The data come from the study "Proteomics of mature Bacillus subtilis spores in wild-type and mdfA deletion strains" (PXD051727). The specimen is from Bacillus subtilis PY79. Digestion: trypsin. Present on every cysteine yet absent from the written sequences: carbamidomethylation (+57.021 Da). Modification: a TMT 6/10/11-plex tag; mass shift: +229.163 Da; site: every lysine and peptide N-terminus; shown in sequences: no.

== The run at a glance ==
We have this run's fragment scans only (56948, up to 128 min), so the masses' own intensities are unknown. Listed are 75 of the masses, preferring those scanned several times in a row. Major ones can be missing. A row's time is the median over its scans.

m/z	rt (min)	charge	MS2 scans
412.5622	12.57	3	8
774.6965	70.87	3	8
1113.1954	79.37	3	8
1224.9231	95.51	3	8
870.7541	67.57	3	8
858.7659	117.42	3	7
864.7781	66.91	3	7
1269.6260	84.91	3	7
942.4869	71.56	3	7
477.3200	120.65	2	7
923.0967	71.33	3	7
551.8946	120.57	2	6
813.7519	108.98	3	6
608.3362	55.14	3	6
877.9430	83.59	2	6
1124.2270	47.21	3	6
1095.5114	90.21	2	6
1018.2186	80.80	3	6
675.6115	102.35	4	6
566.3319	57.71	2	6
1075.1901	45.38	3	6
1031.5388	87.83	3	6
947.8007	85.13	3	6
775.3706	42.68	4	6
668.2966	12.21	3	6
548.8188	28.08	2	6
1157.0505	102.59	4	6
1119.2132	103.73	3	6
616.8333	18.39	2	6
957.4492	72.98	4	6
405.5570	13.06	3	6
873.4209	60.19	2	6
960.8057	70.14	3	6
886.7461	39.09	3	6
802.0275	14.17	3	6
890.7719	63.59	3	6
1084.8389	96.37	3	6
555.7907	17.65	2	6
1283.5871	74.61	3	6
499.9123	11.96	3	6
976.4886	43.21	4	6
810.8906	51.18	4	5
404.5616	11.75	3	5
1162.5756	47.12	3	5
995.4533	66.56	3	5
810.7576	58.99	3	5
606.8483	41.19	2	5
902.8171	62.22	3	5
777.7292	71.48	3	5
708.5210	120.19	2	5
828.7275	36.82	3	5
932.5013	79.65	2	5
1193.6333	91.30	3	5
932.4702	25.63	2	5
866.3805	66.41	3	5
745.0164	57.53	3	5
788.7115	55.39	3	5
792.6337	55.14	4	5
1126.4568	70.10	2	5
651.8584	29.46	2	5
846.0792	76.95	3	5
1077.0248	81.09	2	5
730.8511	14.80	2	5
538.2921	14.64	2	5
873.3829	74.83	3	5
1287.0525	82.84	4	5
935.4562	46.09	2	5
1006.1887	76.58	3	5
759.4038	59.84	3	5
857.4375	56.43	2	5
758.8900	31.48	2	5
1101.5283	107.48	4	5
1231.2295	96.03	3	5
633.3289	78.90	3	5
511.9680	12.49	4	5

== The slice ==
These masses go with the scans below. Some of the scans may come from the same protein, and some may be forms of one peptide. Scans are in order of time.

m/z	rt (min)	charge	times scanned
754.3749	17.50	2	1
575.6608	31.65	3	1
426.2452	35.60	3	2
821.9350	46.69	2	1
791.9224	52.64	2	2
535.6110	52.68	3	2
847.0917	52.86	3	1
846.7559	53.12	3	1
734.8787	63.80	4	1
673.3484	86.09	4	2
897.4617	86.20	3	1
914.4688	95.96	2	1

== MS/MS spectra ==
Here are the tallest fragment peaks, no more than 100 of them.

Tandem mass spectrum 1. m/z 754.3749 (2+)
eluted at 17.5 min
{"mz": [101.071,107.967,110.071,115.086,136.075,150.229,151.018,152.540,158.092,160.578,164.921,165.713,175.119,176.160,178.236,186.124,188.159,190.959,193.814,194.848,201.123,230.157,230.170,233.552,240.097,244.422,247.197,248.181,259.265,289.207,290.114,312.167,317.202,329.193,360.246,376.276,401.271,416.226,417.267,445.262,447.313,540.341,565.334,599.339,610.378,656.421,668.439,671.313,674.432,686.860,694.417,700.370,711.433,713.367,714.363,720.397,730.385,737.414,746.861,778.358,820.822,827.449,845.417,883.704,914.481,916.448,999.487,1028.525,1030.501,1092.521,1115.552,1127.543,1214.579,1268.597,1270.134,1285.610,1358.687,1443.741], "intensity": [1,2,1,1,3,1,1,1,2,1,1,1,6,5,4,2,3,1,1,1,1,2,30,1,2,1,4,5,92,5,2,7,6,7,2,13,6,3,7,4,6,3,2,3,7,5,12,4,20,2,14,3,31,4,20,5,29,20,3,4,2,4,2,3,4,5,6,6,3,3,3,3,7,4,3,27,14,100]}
What each peak is:
101.071,immonium Q
158.092,y1-NH3
175.119,y1
230.170,tag ion
289.207,a1
312.167,y3-NH3
317.202,b1
329.193,y3
416.226,y4
417.267,a2
445.262,b2
599.339,b4-CH4SO
714.363,b5-CH4SO
730.385,y7
778.358,b5
827.449,b6-CH4SO
845.417,y8
914.481,b7-CH4SO
916.448,y9
999.487,y10-CH4SO
1028.525,b8-CH4SO
1092.521,b8
1115.552,b9-CH4SO
1127.543,y11-CH4SO
Candidate sequences:
* SQM[Oxidation]ADLSNSPGR [90%]
From: Probable cytosol aminopeptidase (pepA, O32106)

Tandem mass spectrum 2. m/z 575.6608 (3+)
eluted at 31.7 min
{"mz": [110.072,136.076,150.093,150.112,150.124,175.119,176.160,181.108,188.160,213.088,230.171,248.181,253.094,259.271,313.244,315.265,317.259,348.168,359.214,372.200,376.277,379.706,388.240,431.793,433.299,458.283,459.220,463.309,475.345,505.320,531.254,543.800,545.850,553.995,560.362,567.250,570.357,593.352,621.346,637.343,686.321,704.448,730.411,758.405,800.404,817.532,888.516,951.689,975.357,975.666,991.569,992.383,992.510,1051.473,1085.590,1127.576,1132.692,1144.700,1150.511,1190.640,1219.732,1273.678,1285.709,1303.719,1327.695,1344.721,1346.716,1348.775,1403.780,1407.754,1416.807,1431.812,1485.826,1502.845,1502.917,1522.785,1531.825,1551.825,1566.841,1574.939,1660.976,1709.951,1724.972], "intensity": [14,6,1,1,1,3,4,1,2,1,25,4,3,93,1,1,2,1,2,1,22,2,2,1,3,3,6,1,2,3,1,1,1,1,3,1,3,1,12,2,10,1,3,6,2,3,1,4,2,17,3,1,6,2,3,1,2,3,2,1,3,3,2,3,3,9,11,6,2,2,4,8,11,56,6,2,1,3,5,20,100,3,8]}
What each peak is:
230.171,tag ion
376.277,y1
431.793,y3++
505.320,y2
545.850,y5++
686.321,b4-CH4SO
975.666,y4
1219.732,y6
1285.709,b7-CH4SO
1348.775,y7
1724.972,prec
Candidate sequences:
* M[Oxidation]EEDIKEK [90%]
From: Fatty acid metabolism regulator protein (fadR, P94548)

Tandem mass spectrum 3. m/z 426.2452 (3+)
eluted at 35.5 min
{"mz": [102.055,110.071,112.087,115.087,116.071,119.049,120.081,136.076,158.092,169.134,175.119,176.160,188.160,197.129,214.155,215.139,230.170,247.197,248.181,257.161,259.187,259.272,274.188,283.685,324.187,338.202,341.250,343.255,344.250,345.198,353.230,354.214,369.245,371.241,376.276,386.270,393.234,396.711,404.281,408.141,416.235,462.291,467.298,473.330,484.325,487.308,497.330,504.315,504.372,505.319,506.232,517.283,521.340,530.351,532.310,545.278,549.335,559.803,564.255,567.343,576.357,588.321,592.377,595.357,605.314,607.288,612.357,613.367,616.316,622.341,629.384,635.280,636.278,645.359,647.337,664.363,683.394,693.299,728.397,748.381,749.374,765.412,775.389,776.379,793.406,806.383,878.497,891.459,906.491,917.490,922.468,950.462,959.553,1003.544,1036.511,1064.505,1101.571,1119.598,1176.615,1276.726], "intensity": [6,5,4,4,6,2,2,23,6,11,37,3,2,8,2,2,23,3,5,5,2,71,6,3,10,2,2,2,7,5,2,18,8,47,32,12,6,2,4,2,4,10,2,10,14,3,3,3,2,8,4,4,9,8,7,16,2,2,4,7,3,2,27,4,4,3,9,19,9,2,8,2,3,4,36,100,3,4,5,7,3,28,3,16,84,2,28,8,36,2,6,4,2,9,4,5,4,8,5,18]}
What each peak is:
102.055,immonium E
112.087,immonium R-NH3
136.076,immonium Y
158.092,y1-NH3
169.134,int. PV-CO
175.119,y1
197.129,int. PV
230.170,tag ion
257.161,y2-NH3
274.188,y2
353.230,y3-H2O
354.214,y3-NH3
371.241,y3
386.270,b1
408.141,int. YDE
467.298,y4-NH3
484.325,y4
521.340,a2
532.310,b2-NH3
549.335,b2
595.357,y5-H2O
613.367,y5
647.337,b3-NH3
664.363,b3
728.397,y6
765.412,a4
775.389,b4-H2O
776.379,b4-NH3
793.406,b4
878.497,a5
891.459,y7
906.491,b5
1003.544,b6
1276.726,prec
Candidate sequences:
* RYDELPVR [99%]
From: Probable 6-phospho-beta-glucosidase (licH, P46320)

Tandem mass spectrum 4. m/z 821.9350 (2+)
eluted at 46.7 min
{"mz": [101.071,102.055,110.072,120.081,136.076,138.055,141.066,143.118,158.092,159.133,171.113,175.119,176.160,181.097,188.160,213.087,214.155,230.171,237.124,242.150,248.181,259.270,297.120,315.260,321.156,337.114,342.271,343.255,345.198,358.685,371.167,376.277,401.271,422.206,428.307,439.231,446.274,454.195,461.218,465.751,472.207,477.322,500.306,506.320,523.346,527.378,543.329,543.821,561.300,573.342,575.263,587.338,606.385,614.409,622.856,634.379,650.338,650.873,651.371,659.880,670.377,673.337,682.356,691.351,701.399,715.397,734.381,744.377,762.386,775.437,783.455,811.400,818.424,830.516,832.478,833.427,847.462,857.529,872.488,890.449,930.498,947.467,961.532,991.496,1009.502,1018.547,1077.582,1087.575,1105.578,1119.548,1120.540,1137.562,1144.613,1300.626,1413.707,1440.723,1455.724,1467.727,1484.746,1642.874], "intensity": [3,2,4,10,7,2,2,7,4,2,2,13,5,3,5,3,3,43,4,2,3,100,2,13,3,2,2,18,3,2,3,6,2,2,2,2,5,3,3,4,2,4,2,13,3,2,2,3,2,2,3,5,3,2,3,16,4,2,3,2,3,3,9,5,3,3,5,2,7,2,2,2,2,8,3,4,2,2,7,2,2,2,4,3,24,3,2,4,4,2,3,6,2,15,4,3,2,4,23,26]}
What each peak is:
101.071,immonium Q
102.055,immonium E
136.076,immonium Y
158.092,y1-NH3
175.119,y1
230.171,tag ion
315.260,a1
321.156,y2-NH3
343.255,b1
422.206,y3-NH3
439.231,y3
472.207,int. PTEGS
506.320,b2
606.385,a3
634.379,b3
682.356,y6
811.400,y7
832.478,b5
961.532,b6
991.496,y9-H2O
1009.502,y9
1018.547,b7
1077.582,a8
1087.575,b8-H2O
1105.578,b8
1119.548,y10-H2O
1120.540,y10-NH3
1137.562,y10
1300.626,y11
1642.874,prec
Candidate sequences:
* LYQPTEGSVTYR [99%]
From: Putative oligopeptide transport ATP-binding protein YkfD (ykfD, C0SP98)

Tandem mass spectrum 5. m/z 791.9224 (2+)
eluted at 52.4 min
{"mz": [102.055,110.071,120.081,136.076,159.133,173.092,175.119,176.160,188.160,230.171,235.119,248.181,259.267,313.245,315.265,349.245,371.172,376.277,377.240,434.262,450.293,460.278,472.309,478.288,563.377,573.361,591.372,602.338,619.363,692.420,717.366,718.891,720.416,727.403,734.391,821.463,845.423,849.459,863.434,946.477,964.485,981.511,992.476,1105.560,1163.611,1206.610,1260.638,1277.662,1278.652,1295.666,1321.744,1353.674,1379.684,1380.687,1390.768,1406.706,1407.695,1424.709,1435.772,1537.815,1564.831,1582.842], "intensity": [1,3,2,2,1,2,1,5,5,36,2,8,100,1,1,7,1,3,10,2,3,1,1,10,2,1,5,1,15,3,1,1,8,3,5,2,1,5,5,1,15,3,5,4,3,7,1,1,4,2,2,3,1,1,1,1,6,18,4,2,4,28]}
What each peak is:
102.055,immonium E
120.081,immonium F
230.171,tag ion
349.245,a1
377.240,b1
450.293,a2
460.278,b2-H2O
478.288,b2
563.377,a3
573.361,b3-H2O
591.372,b3
602.338,y3-NH3
619.363,y3
692.420,a4
717.366,y4-NH3
720.416,b4
734.391,y4
821.463,a5
845.423,y5-H2O
849.459,b5
863.434,y5
946.477,b6-H2O
964.485,b6
992.476,y6
1105.560,y7
1206.610,y8
1321.744,b7
1582.842,prec
Candidate sequences:
* FTLEEDKNE [99%]
From: Probable cytosol aminopeptidase (pepA, O32106)

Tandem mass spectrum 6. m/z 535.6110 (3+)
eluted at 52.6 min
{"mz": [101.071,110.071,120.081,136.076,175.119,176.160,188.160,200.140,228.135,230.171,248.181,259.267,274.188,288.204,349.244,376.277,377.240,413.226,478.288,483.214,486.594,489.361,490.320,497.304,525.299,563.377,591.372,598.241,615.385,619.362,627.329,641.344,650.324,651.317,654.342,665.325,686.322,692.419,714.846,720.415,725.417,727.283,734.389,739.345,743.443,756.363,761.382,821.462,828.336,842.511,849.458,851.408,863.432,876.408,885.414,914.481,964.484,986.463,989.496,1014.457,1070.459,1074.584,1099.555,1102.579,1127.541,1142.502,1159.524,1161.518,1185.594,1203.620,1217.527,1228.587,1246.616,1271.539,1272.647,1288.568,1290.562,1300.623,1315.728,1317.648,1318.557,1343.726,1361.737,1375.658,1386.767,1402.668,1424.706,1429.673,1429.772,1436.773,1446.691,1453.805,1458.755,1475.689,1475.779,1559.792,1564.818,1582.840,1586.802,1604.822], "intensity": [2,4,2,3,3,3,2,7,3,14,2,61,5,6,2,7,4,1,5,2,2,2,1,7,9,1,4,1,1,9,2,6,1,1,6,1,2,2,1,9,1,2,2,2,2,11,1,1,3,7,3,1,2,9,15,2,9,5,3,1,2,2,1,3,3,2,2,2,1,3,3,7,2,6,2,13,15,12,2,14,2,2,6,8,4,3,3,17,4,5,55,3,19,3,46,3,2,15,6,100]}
What each peak is:
120.081,immonium F
230.171,tag ion
349.244,a1
377.240,b1
478.288,b2
563.377,a3
591.372,b3
641.344,y3
692.419,a4
720.415,b4
739.345,y4-NH3
821.462,a5
849.458,b5
885.414,y5
964.484,b6
1014.457,y6
1127.541,y7
1228.587,y8
1604.822,prec
Candidate sequences:
* FTLEEDKNE and a sodium ion in place of a proton (+21.982 Da), position not fixed by the fragments [40%]
From: Probable cytosol aminopeptidase (pepA, O32106), if the peptide is right

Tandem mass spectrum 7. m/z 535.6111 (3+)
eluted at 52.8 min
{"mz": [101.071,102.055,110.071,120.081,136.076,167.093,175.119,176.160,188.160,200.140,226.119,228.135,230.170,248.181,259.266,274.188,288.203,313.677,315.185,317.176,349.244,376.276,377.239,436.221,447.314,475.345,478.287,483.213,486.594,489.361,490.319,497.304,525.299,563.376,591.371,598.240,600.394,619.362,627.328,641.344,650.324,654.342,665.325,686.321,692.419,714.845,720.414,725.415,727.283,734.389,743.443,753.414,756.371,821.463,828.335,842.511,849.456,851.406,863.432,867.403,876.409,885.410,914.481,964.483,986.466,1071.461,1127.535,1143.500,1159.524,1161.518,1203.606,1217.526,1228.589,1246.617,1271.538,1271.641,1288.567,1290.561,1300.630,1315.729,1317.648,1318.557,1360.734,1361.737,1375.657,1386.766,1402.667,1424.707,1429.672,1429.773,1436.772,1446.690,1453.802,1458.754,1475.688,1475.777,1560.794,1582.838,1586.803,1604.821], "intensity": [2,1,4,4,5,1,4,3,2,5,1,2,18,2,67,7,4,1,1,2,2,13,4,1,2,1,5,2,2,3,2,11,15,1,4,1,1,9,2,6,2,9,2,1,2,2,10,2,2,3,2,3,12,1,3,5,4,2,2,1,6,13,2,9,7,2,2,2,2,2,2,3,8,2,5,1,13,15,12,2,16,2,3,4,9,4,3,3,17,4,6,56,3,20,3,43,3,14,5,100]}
What each peak is:
102.055,immonium E
120.081,immonium F
230.170,tag ion
349.244,a1
377.239,b1
478.287,b2
563.376,a3
591.371,b3
641.344,y3
692.419,a4
720.414,b4
756.371,y4
821.463,a5
849.456,b5
867.403,y5-H2O
885.410,y5
964.483,b6
1127.535,y7
1228.589,y8
1604.821,prec
Candidate sequences:
* FTLEEDKNE plus a sodium ion in place of a proton (+21.982 Da), site not determined [40%]
From: Probable cytosol aminopeptidase (pepA, O32106), if the peptide is right

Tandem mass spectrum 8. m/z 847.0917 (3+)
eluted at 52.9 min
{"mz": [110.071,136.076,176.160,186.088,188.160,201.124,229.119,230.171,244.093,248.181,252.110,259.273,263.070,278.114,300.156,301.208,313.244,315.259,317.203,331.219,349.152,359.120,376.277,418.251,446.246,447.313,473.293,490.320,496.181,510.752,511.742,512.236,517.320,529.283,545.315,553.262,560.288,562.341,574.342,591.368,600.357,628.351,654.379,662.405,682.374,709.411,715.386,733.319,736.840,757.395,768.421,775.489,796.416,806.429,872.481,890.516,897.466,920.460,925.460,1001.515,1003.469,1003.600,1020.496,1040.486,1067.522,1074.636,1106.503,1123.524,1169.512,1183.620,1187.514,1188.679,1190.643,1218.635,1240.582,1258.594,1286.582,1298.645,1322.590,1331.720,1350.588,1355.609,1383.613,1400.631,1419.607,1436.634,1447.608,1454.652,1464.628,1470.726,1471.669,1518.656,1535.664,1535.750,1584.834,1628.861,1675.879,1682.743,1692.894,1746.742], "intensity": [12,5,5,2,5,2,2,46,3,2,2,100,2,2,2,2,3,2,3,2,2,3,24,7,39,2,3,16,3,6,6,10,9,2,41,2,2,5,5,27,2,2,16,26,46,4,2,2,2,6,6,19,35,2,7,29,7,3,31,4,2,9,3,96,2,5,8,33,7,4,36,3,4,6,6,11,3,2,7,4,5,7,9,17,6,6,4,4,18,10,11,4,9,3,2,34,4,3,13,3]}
What each peak is:
110.071,immonium H
136.076,immonium Y
186.088,int. NA
201.124,int. EV-CO
229.119,int. EV
230.171,tag ion
244.093,int. NE
252.110,int. HN
263.070,int. DM[Oxidation]
278.114,int. YN
300.156,int. AID
317.203,b1
349.152,int. YNA
359.120,int. NED
376.277,y1
418.251,a2
446.246,b2
473.293,y2-NH3
490.320,y2
496.181,int. HNED
511.742,b7-H2O++
512.236,b7-NH3++
517.320,a3
545.315,b3
574.342,y3-NH3
591.368,y3
654.379,a4
662.405,y4
682.374,b4
768.421,a5
775.489,y5
796.416,b5
890.516,y6
897.466,a6
925.460,b6
1003.600,y7
1040.486,b7
1074.636,y8
1123.524,b8-CH4SO
1169.512,b8-H2O
1187.514,b8
1188.679,y9
1286.582,b9-CH4SO
1322.590,a9
1350.588,b9
1400.631,b10-CH4SO
1436.634,a10
1447.608,b10-NH3
1464.628,b10
1471.669,b11-CH4SO
1535.664,b11
1746.742,b13-NH3
Candidate sequences:
* SEVHNEDM[Oxidation]YNAIDLATNK at M+1 [99%]
From: Ribosome hibernation promotion factor (yvyD, P28368)

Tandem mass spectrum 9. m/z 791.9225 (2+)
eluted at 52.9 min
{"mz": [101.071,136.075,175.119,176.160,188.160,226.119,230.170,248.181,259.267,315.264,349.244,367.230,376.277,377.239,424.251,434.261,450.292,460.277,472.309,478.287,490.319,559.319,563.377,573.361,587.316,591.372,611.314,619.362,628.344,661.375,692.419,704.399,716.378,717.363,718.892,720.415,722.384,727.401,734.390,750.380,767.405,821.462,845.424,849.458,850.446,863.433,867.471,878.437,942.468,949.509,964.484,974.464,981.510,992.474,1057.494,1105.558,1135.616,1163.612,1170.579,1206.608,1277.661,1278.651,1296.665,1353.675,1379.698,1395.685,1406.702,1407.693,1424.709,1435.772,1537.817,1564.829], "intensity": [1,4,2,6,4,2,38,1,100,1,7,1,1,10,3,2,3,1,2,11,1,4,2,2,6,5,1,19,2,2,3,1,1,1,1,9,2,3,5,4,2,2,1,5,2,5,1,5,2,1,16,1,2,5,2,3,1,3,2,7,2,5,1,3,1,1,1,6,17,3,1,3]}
Same precursor as scan 5. Recurring here: that scan's b5, b6, y3, y4, y5, y6, y7 and y8.
What each peak is:
230.170,tag ion
349.244,a1
377.239,b1
450.292,a2
460.277,b2-H2O
478.287,b2
563.377,a3
573.361,b3-H2O
591.372,b3
619.362,y3
661.375,b7++
692.419,a4
716.378,y4-H2O
717.363,y4-NH3
720.415,b4
734.390,y4
821.462,a5
845.424,y5-H2O
849.458,b5
863.433,y5
964.484,b6
974.464,y6-H2O
992.474,y6
1105.558,y7
1206.608,y8
Candidate sequences:
* FTLEEDKNE [99%]
From: Probable cytosol aminopeptidase (pepA, O32106)

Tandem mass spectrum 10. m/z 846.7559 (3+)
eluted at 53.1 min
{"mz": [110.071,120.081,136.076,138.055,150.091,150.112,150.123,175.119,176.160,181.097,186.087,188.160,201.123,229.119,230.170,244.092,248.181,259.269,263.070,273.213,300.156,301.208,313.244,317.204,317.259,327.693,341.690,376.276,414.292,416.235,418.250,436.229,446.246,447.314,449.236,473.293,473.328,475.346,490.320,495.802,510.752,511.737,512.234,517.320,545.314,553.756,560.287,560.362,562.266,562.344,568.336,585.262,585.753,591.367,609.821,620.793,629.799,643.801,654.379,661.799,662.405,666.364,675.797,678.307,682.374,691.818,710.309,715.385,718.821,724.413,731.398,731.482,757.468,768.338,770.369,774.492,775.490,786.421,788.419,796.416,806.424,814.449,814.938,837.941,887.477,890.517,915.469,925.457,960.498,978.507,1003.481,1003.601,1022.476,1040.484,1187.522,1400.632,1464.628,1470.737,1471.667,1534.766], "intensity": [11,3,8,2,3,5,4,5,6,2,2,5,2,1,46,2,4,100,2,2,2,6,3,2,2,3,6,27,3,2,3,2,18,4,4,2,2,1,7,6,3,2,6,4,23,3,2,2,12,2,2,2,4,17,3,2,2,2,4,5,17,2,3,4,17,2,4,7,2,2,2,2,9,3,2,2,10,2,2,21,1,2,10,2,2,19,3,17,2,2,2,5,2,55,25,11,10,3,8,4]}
What each peak is:
110.071,immonium H
136.076,immonium Y
186.087,int. NA
201.123,int. EV-CO
229.119,int. EV
230.170,tag ion
244.092,int. NE
263.070,int. DM[Oxidation]
300.156,int. AID
317.204,b1
341.690,b4++
376.276,y1
418.250,a2
446.246,b2
473.293,y2-NH3
490.320,y2
511.737,b7-H2O++
512.234,b7-NH3++
517.320,a3
545.314,b3
585.262,b8-H2O++
585.753,b8-NH3++
591.367,y3
654.379,a4
662.405,y4
675.797,b9++
682.374,b4
768.338,b11++
775.490,y5
796.416,b5
890.517,y6
925.457,b6
1003.601,y7
1022.476,b7-H2O
1040.484,b7
1187.522,b8
1400.632,b10-CH4SO
1464.628,b10
1471.667,b11-CH4SO
Candidate sequences:
* SEVHNEDM[Oxidation]YNAIDLATNK [99%]
From: Ribosome hibernation promotion factor (yvyD, P28368)

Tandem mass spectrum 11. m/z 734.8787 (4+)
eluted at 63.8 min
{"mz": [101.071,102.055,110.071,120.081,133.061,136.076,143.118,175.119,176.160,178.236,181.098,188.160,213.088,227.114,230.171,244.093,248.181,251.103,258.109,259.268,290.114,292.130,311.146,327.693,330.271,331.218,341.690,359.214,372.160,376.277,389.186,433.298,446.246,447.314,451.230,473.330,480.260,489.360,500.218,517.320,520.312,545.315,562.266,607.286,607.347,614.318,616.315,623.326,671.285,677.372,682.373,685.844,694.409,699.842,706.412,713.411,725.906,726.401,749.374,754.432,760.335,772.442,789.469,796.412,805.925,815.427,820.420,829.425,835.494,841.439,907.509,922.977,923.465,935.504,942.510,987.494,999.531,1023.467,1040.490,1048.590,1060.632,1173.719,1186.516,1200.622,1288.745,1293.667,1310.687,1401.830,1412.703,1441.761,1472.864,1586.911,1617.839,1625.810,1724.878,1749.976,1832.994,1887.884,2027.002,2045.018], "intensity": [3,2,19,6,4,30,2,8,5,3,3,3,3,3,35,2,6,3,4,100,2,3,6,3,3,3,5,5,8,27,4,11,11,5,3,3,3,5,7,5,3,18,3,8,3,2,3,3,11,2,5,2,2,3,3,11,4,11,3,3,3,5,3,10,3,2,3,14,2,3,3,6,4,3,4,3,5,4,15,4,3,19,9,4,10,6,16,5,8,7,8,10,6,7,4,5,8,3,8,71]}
Against scan 10, the neutral mass is about 398.24 Da heavier. The peaks in common include scan 10's b2, b3, b4, b4++, b5 and b7. Shifted by that mass: that scan's y4 to 1060.632 (y7 here), y5 to 1173.719 (y8 here), y6 to 1288.745 (y9 here), y7 to 1401.830 (y10 here).
What each peak is:
102.055,immonium E
110.071,immonium H
136.076,immonium Y
175.119,y1
230.171,tag ion
341.690,b4++
446.246,b2
517.320,a3
545.315,b3
682.373,b4
796.412,b5
1023.467,b7-NH3
1040.490,b7
1060.632,y7
1173.719,y8
1288.745,y9
1401.830,y10
1472.864,y11
1586.911,y12
1749.976,y13
Candidate sequences:
* SEVHNEDM[Oxidation]YNAIDLATNKLER [99%]
From: Ribosome hibernation promotion factor (yvyD, P28368)

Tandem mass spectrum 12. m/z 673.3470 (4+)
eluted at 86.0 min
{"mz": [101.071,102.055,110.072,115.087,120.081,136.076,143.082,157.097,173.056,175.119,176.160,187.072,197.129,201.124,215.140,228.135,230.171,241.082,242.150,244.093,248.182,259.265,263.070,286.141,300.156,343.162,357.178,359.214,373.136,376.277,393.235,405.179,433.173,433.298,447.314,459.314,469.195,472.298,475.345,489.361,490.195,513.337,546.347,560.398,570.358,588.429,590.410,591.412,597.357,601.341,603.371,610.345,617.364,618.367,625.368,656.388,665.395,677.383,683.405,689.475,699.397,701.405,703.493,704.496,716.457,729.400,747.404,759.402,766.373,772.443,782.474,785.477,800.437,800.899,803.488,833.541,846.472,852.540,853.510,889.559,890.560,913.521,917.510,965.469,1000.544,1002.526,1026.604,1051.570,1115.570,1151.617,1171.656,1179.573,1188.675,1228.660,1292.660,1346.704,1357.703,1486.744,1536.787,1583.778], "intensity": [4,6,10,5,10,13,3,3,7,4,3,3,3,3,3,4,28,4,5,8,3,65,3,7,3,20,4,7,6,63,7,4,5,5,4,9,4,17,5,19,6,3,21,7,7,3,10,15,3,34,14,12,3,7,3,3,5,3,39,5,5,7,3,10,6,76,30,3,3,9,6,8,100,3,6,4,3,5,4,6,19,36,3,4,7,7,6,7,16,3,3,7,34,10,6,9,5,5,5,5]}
What each peak is:
101.071,immonium Q
102.055,immonium E
110.072,immonium H
230.171,tag ion
357.178,int. LNE
359.214,b1
373.136,int. NEE
376.277,y1
433.173,int. DM[Oxidation]AV
459.314,y2-CH4SO
472.298,b2
546.347,y3-CH4SO
601.341,b3
610.345,y3
683.405,y4-CH4SO
701.405,a4
729.400,b4
747.404,y4
772.443,a5
782.474,y5-CH4SO
800.437,b5
846.472,y5
853.510,y6-CH4SO
913.521,b6
917.510,y6
1000.544,y7-CH4SO
1026.604,b7
1115.570,y8-CH4SO
1179.573,y8
1228.660,y9-CH4SO
1292.660,y9
1357.703,y10-CH4SO
1486.744,y11-CH4SO
Candidate sequences:
* EIEQALLNEEIDM[Oxidation]AVHSM[Oxidation]K [99%]
From: Porphobilinogen deaminase (hemC, P16616)
Apparently also in the isolation window: YPIISIEDGLDENDWEGHK (4+), giving y2 513.337, y3 570.358, b3 603.371, y4 699.397, b4 716.457, b5 803.488

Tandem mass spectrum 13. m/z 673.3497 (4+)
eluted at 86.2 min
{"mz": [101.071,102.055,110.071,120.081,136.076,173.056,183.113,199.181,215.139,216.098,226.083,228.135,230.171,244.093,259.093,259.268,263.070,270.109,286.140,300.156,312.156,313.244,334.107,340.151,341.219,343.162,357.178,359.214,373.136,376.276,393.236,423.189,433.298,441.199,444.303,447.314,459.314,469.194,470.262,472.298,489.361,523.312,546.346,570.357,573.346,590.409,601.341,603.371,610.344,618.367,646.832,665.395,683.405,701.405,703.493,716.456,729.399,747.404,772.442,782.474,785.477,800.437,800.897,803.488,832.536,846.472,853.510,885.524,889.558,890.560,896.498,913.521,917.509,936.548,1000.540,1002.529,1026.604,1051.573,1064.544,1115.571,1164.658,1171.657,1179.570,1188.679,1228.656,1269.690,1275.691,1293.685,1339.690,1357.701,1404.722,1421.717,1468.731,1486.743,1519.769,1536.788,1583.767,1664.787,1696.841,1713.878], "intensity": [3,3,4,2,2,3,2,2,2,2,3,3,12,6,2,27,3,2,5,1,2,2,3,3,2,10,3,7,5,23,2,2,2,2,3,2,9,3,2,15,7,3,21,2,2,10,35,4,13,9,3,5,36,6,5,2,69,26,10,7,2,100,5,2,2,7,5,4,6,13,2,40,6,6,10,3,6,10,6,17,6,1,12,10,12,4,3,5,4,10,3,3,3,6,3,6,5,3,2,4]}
The same precursor as scan 12 and at about the same time. Recurring here: scan 12's b6, b7, y1, y3, y4, y5, y6 and y8.
What each peak is:
101.071,immonium Q
102.055,immonium E
110.071,immonium H
216.098,int. NE-CO
226.083,int. NE-H2O
228.135,int. LN
230.171,tag ion
244.093,int. NE
259.093,int. EE
263.070,int. DM[Oxidation]
334.107,int. DM[Oxidation]A
341.219,int. LLN
357.178,int. LNE
359.214,b1
373.136,int. NEE
376.276,y1
444.303,a2
459.314,y2-CH4SO
470.262,int. LLNE
472.298,b2
523.312,y2
546.346,y3-CH4SO
573.346,a3
601.341,b3
610.344,y3
646.832,y9++
683.405,y4-CH4SO
701.405,a4
729.399,b4
747.404,y4
772.442,a5
782.474,y5-CH4SO
800.437,b5
846.472,y5
853.510,y6-CH4SO
885.524,a6
896.498,b6-NH3
913.521,b6
917.509,y6
1000.540,y7-CH4SO
1026.604,b7
1064.544,y7
1115.571,y8-CH4SO
1179.570,y8
1228.656,y9-CH4SO
1269.690,b9
1357.701,y10-CH4SO
1486.743,y11-CH4SO
1664.787,y12
1713.878,y13-CH4SO
Candidate sequences:
* EIEQALLNEEIDM[Oxidation]AVHSM[Oxidation]K [99%]
From: Porphobilinogen deaminase (hemC, P16616)
Apparently also in the isolation window: YPIISIEDGLDENDWEGHK (4+), giving y3 570.357, b3 603.371, b4 716.456, b5 803.488

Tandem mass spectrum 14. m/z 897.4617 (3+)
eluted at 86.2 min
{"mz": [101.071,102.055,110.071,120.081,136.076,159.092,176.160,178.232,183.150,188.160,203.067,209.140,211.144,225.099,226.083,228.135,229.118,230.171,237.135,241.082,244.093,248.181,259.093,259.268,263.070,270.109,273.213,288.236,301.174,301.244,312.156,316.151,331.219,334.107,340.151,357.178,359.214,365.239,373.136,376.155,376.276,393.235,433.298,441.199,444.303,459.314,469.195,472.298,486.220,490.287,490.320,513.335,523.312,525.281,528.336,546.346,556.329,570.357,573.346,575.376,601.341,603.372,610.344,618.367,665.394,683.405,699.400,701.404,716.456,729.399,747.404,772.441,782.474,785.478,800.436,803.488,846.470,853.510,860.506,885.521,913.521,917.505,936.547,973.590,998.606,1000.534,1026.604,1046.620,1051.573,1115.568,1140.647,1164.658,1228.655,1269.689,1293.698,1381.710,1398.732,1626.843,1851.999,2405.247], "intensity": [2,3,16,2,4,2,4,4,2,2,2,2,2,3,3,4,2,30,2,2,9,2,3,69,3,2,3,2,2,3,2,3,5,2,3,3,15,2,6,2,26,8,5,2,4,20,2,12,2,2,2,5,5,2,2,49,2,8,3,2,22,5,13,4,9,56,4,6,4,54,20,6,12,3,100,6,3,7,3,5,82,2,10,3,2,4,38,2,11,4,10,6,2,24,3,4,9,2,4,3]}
Same neutral mass as scan 12, in a different charge state and at about the same time. The peaks in common include that scan's b5, b6, b7, y1, y3, y4, y5 and y6.
What each peak is:
101.071,immonium Q
102.055,immonium E
110.071,immonium H
209.140,int. VH-CO
225.099,int. HS
226.083,int. NE-H2O
228.135,int. LN
229.118,int. ID
230.171,tag ion
237.135,int. VH
241.082,int. EE-H2O
244.093,int. NE
259.093,int. EE
263.070,int. DM[Oxidation]
331.219,a1
334.107,int. DM[Oxidation]A
357.178,int. LNE
359.214,b1
373.136,int. NEE
376.155,int. IDM[Oxidation]
376.276,y1
444.303,a2
459.314,y2-CH4SO
472.298,b2
486.220,int. LNEE
523.312,y2
546.346,y3-CH4SO
573.346,a3
601.341,b3
610.344,y3
683.405,y4-CH4SO
701.404,a4
729.399,b4
747.404,y4
772.441,a5
782.474,y5-CH4SO
800.436,b5
846.470,y5
853.510,y6-CH4SO
885.521,a6
913.521,b6
917.505,y6
998.606,a7
1026.604,b7
1115.568,y8-CH4SO
1140.647,b8
1228.655,y9-CH4SO
1269.689,b9
1381.710,b10-NH3
1398.732,b10
1626.843,b12
Candidate sequences:
* EIEQALLNEEIDM[Oxidation]AVHSM[Oxidation]K [99%]
From: Porphobilinogen deaminase (hemC, P16616)
Apparently also in the isolation window: YPIISIEDGLDENDWEGHK (3+), giving b2 490.287, y2 513.335, y3 570.357, b3 603.372, y4 699.400, b4 716.456, b5 803.488

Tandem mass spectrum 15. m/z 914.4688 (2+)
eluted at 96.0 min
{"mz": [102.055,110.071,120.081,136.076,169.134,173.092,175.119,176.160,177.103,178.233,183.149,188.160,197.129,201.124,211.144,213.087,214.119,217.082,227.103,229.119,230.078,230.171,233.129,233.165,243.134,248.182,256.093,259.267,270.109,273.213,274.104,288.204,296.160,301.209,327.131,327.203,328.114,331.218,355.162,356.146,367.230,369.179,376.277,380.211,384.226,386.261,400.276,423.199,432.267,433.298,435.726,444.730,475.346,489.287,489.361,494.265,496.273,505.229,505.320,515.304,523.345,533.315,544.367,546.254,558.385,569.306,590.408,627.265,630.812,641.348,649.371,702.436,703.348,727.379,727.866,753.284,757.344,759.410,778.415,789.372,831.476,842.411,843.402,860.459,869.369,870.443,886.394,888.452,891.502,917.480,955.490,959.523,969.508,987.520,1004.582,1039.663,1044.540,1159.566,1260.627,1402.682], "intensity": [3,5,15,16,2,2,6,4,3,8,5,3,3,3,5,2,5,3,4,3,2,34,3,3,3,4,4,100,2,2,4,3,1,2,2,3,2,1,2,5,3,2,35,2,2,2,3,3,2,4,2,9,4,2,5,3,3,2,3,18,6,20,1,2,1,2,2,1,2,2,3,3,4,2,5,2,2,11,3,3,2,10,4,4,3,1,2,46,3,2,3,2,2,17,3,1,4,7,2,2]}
What each peak is:
102.055,immonium E
120.081,immonium F
230.171,tag ion
256.093,int. GDT-H2O
274.104,int. GDT
331.218,b1
356.146,int. PEE
432.267,b2
505.320,a3
515.304,b3-H2O
533.315,b3
627.265,int. PEEVGD
759.410,b5
860.459,a6
870.443,b6-H2O
888.452,b6
959.523,a7
969.508,b7-H2O
987.520,b7
1044.540,b8
1159.566,b9
1260.627,b10
1402.682,b12
Candidate sequences:
* TTTPEEVGDTAAFLF [99%]
From: Enoyl-[acyl-carrier-protein] reductase [NADH] FabI (fabI, P54616)

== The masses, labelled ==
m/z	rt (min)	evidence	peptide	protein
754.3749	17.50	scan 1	SQM[Oxidation]ADLSNSPGR	pepA
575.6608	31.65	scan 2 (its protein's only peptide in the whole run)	M[Oxidation]EEDIKEK	fadR (rests on one peptide)
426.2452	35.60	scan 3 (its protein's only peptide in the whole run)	RYDELPVR	licH (rests on one peptide)
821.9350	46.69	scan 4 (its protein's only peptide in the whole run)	LYQPTEGSVTYR	ykfD (rests on one peptide)
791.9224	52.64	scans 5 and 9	FTLEEDKNE	pepA
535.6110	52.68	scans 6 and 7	FTLEEDKNE + a sodium ion in place of a proton (+21.982 Da) (site open) (only a guess)	pepA, if the peptide is right
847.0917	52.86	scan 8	SEVHNEDM[Oxidation]YNAIDLATNK at M+1	yvyD
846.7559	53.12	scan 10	SEVHNEDM[Oxidation]YNAIDLATNK	yvyD
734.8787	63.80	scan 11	SEVHNEDM[Oxidation]YNAIDLATNKLER	yvyD
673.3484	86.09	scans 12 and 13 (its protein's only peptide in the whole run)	EIEQALLNEEIDM[Oxidation]AVHSM[Oxidation]K	hemC (rests on one peptide)
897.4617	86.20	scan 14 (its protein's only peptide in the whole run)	EIEQALLNEEIDM[Oxidation]AVHSM[Oxidation]K	hemC (rests on one peptide)
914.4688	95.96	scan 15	TTTPEEVGDTAAFLF	fabI

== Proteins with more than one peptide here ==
- Scans 1, 5 and 9: 2 peptides of Probable cytosol aminopeptidase (pepA, O32106). These scans cover residues 424-435 and 492-500 of its 500 residues. Scans 6 and 7 may belong here too.
- Scans 8, 10 and 11: 2 peptides of Ribosome hibernation promotion factor (yvyD, P28368). These scans cover residues 66-86 of its 189 residues.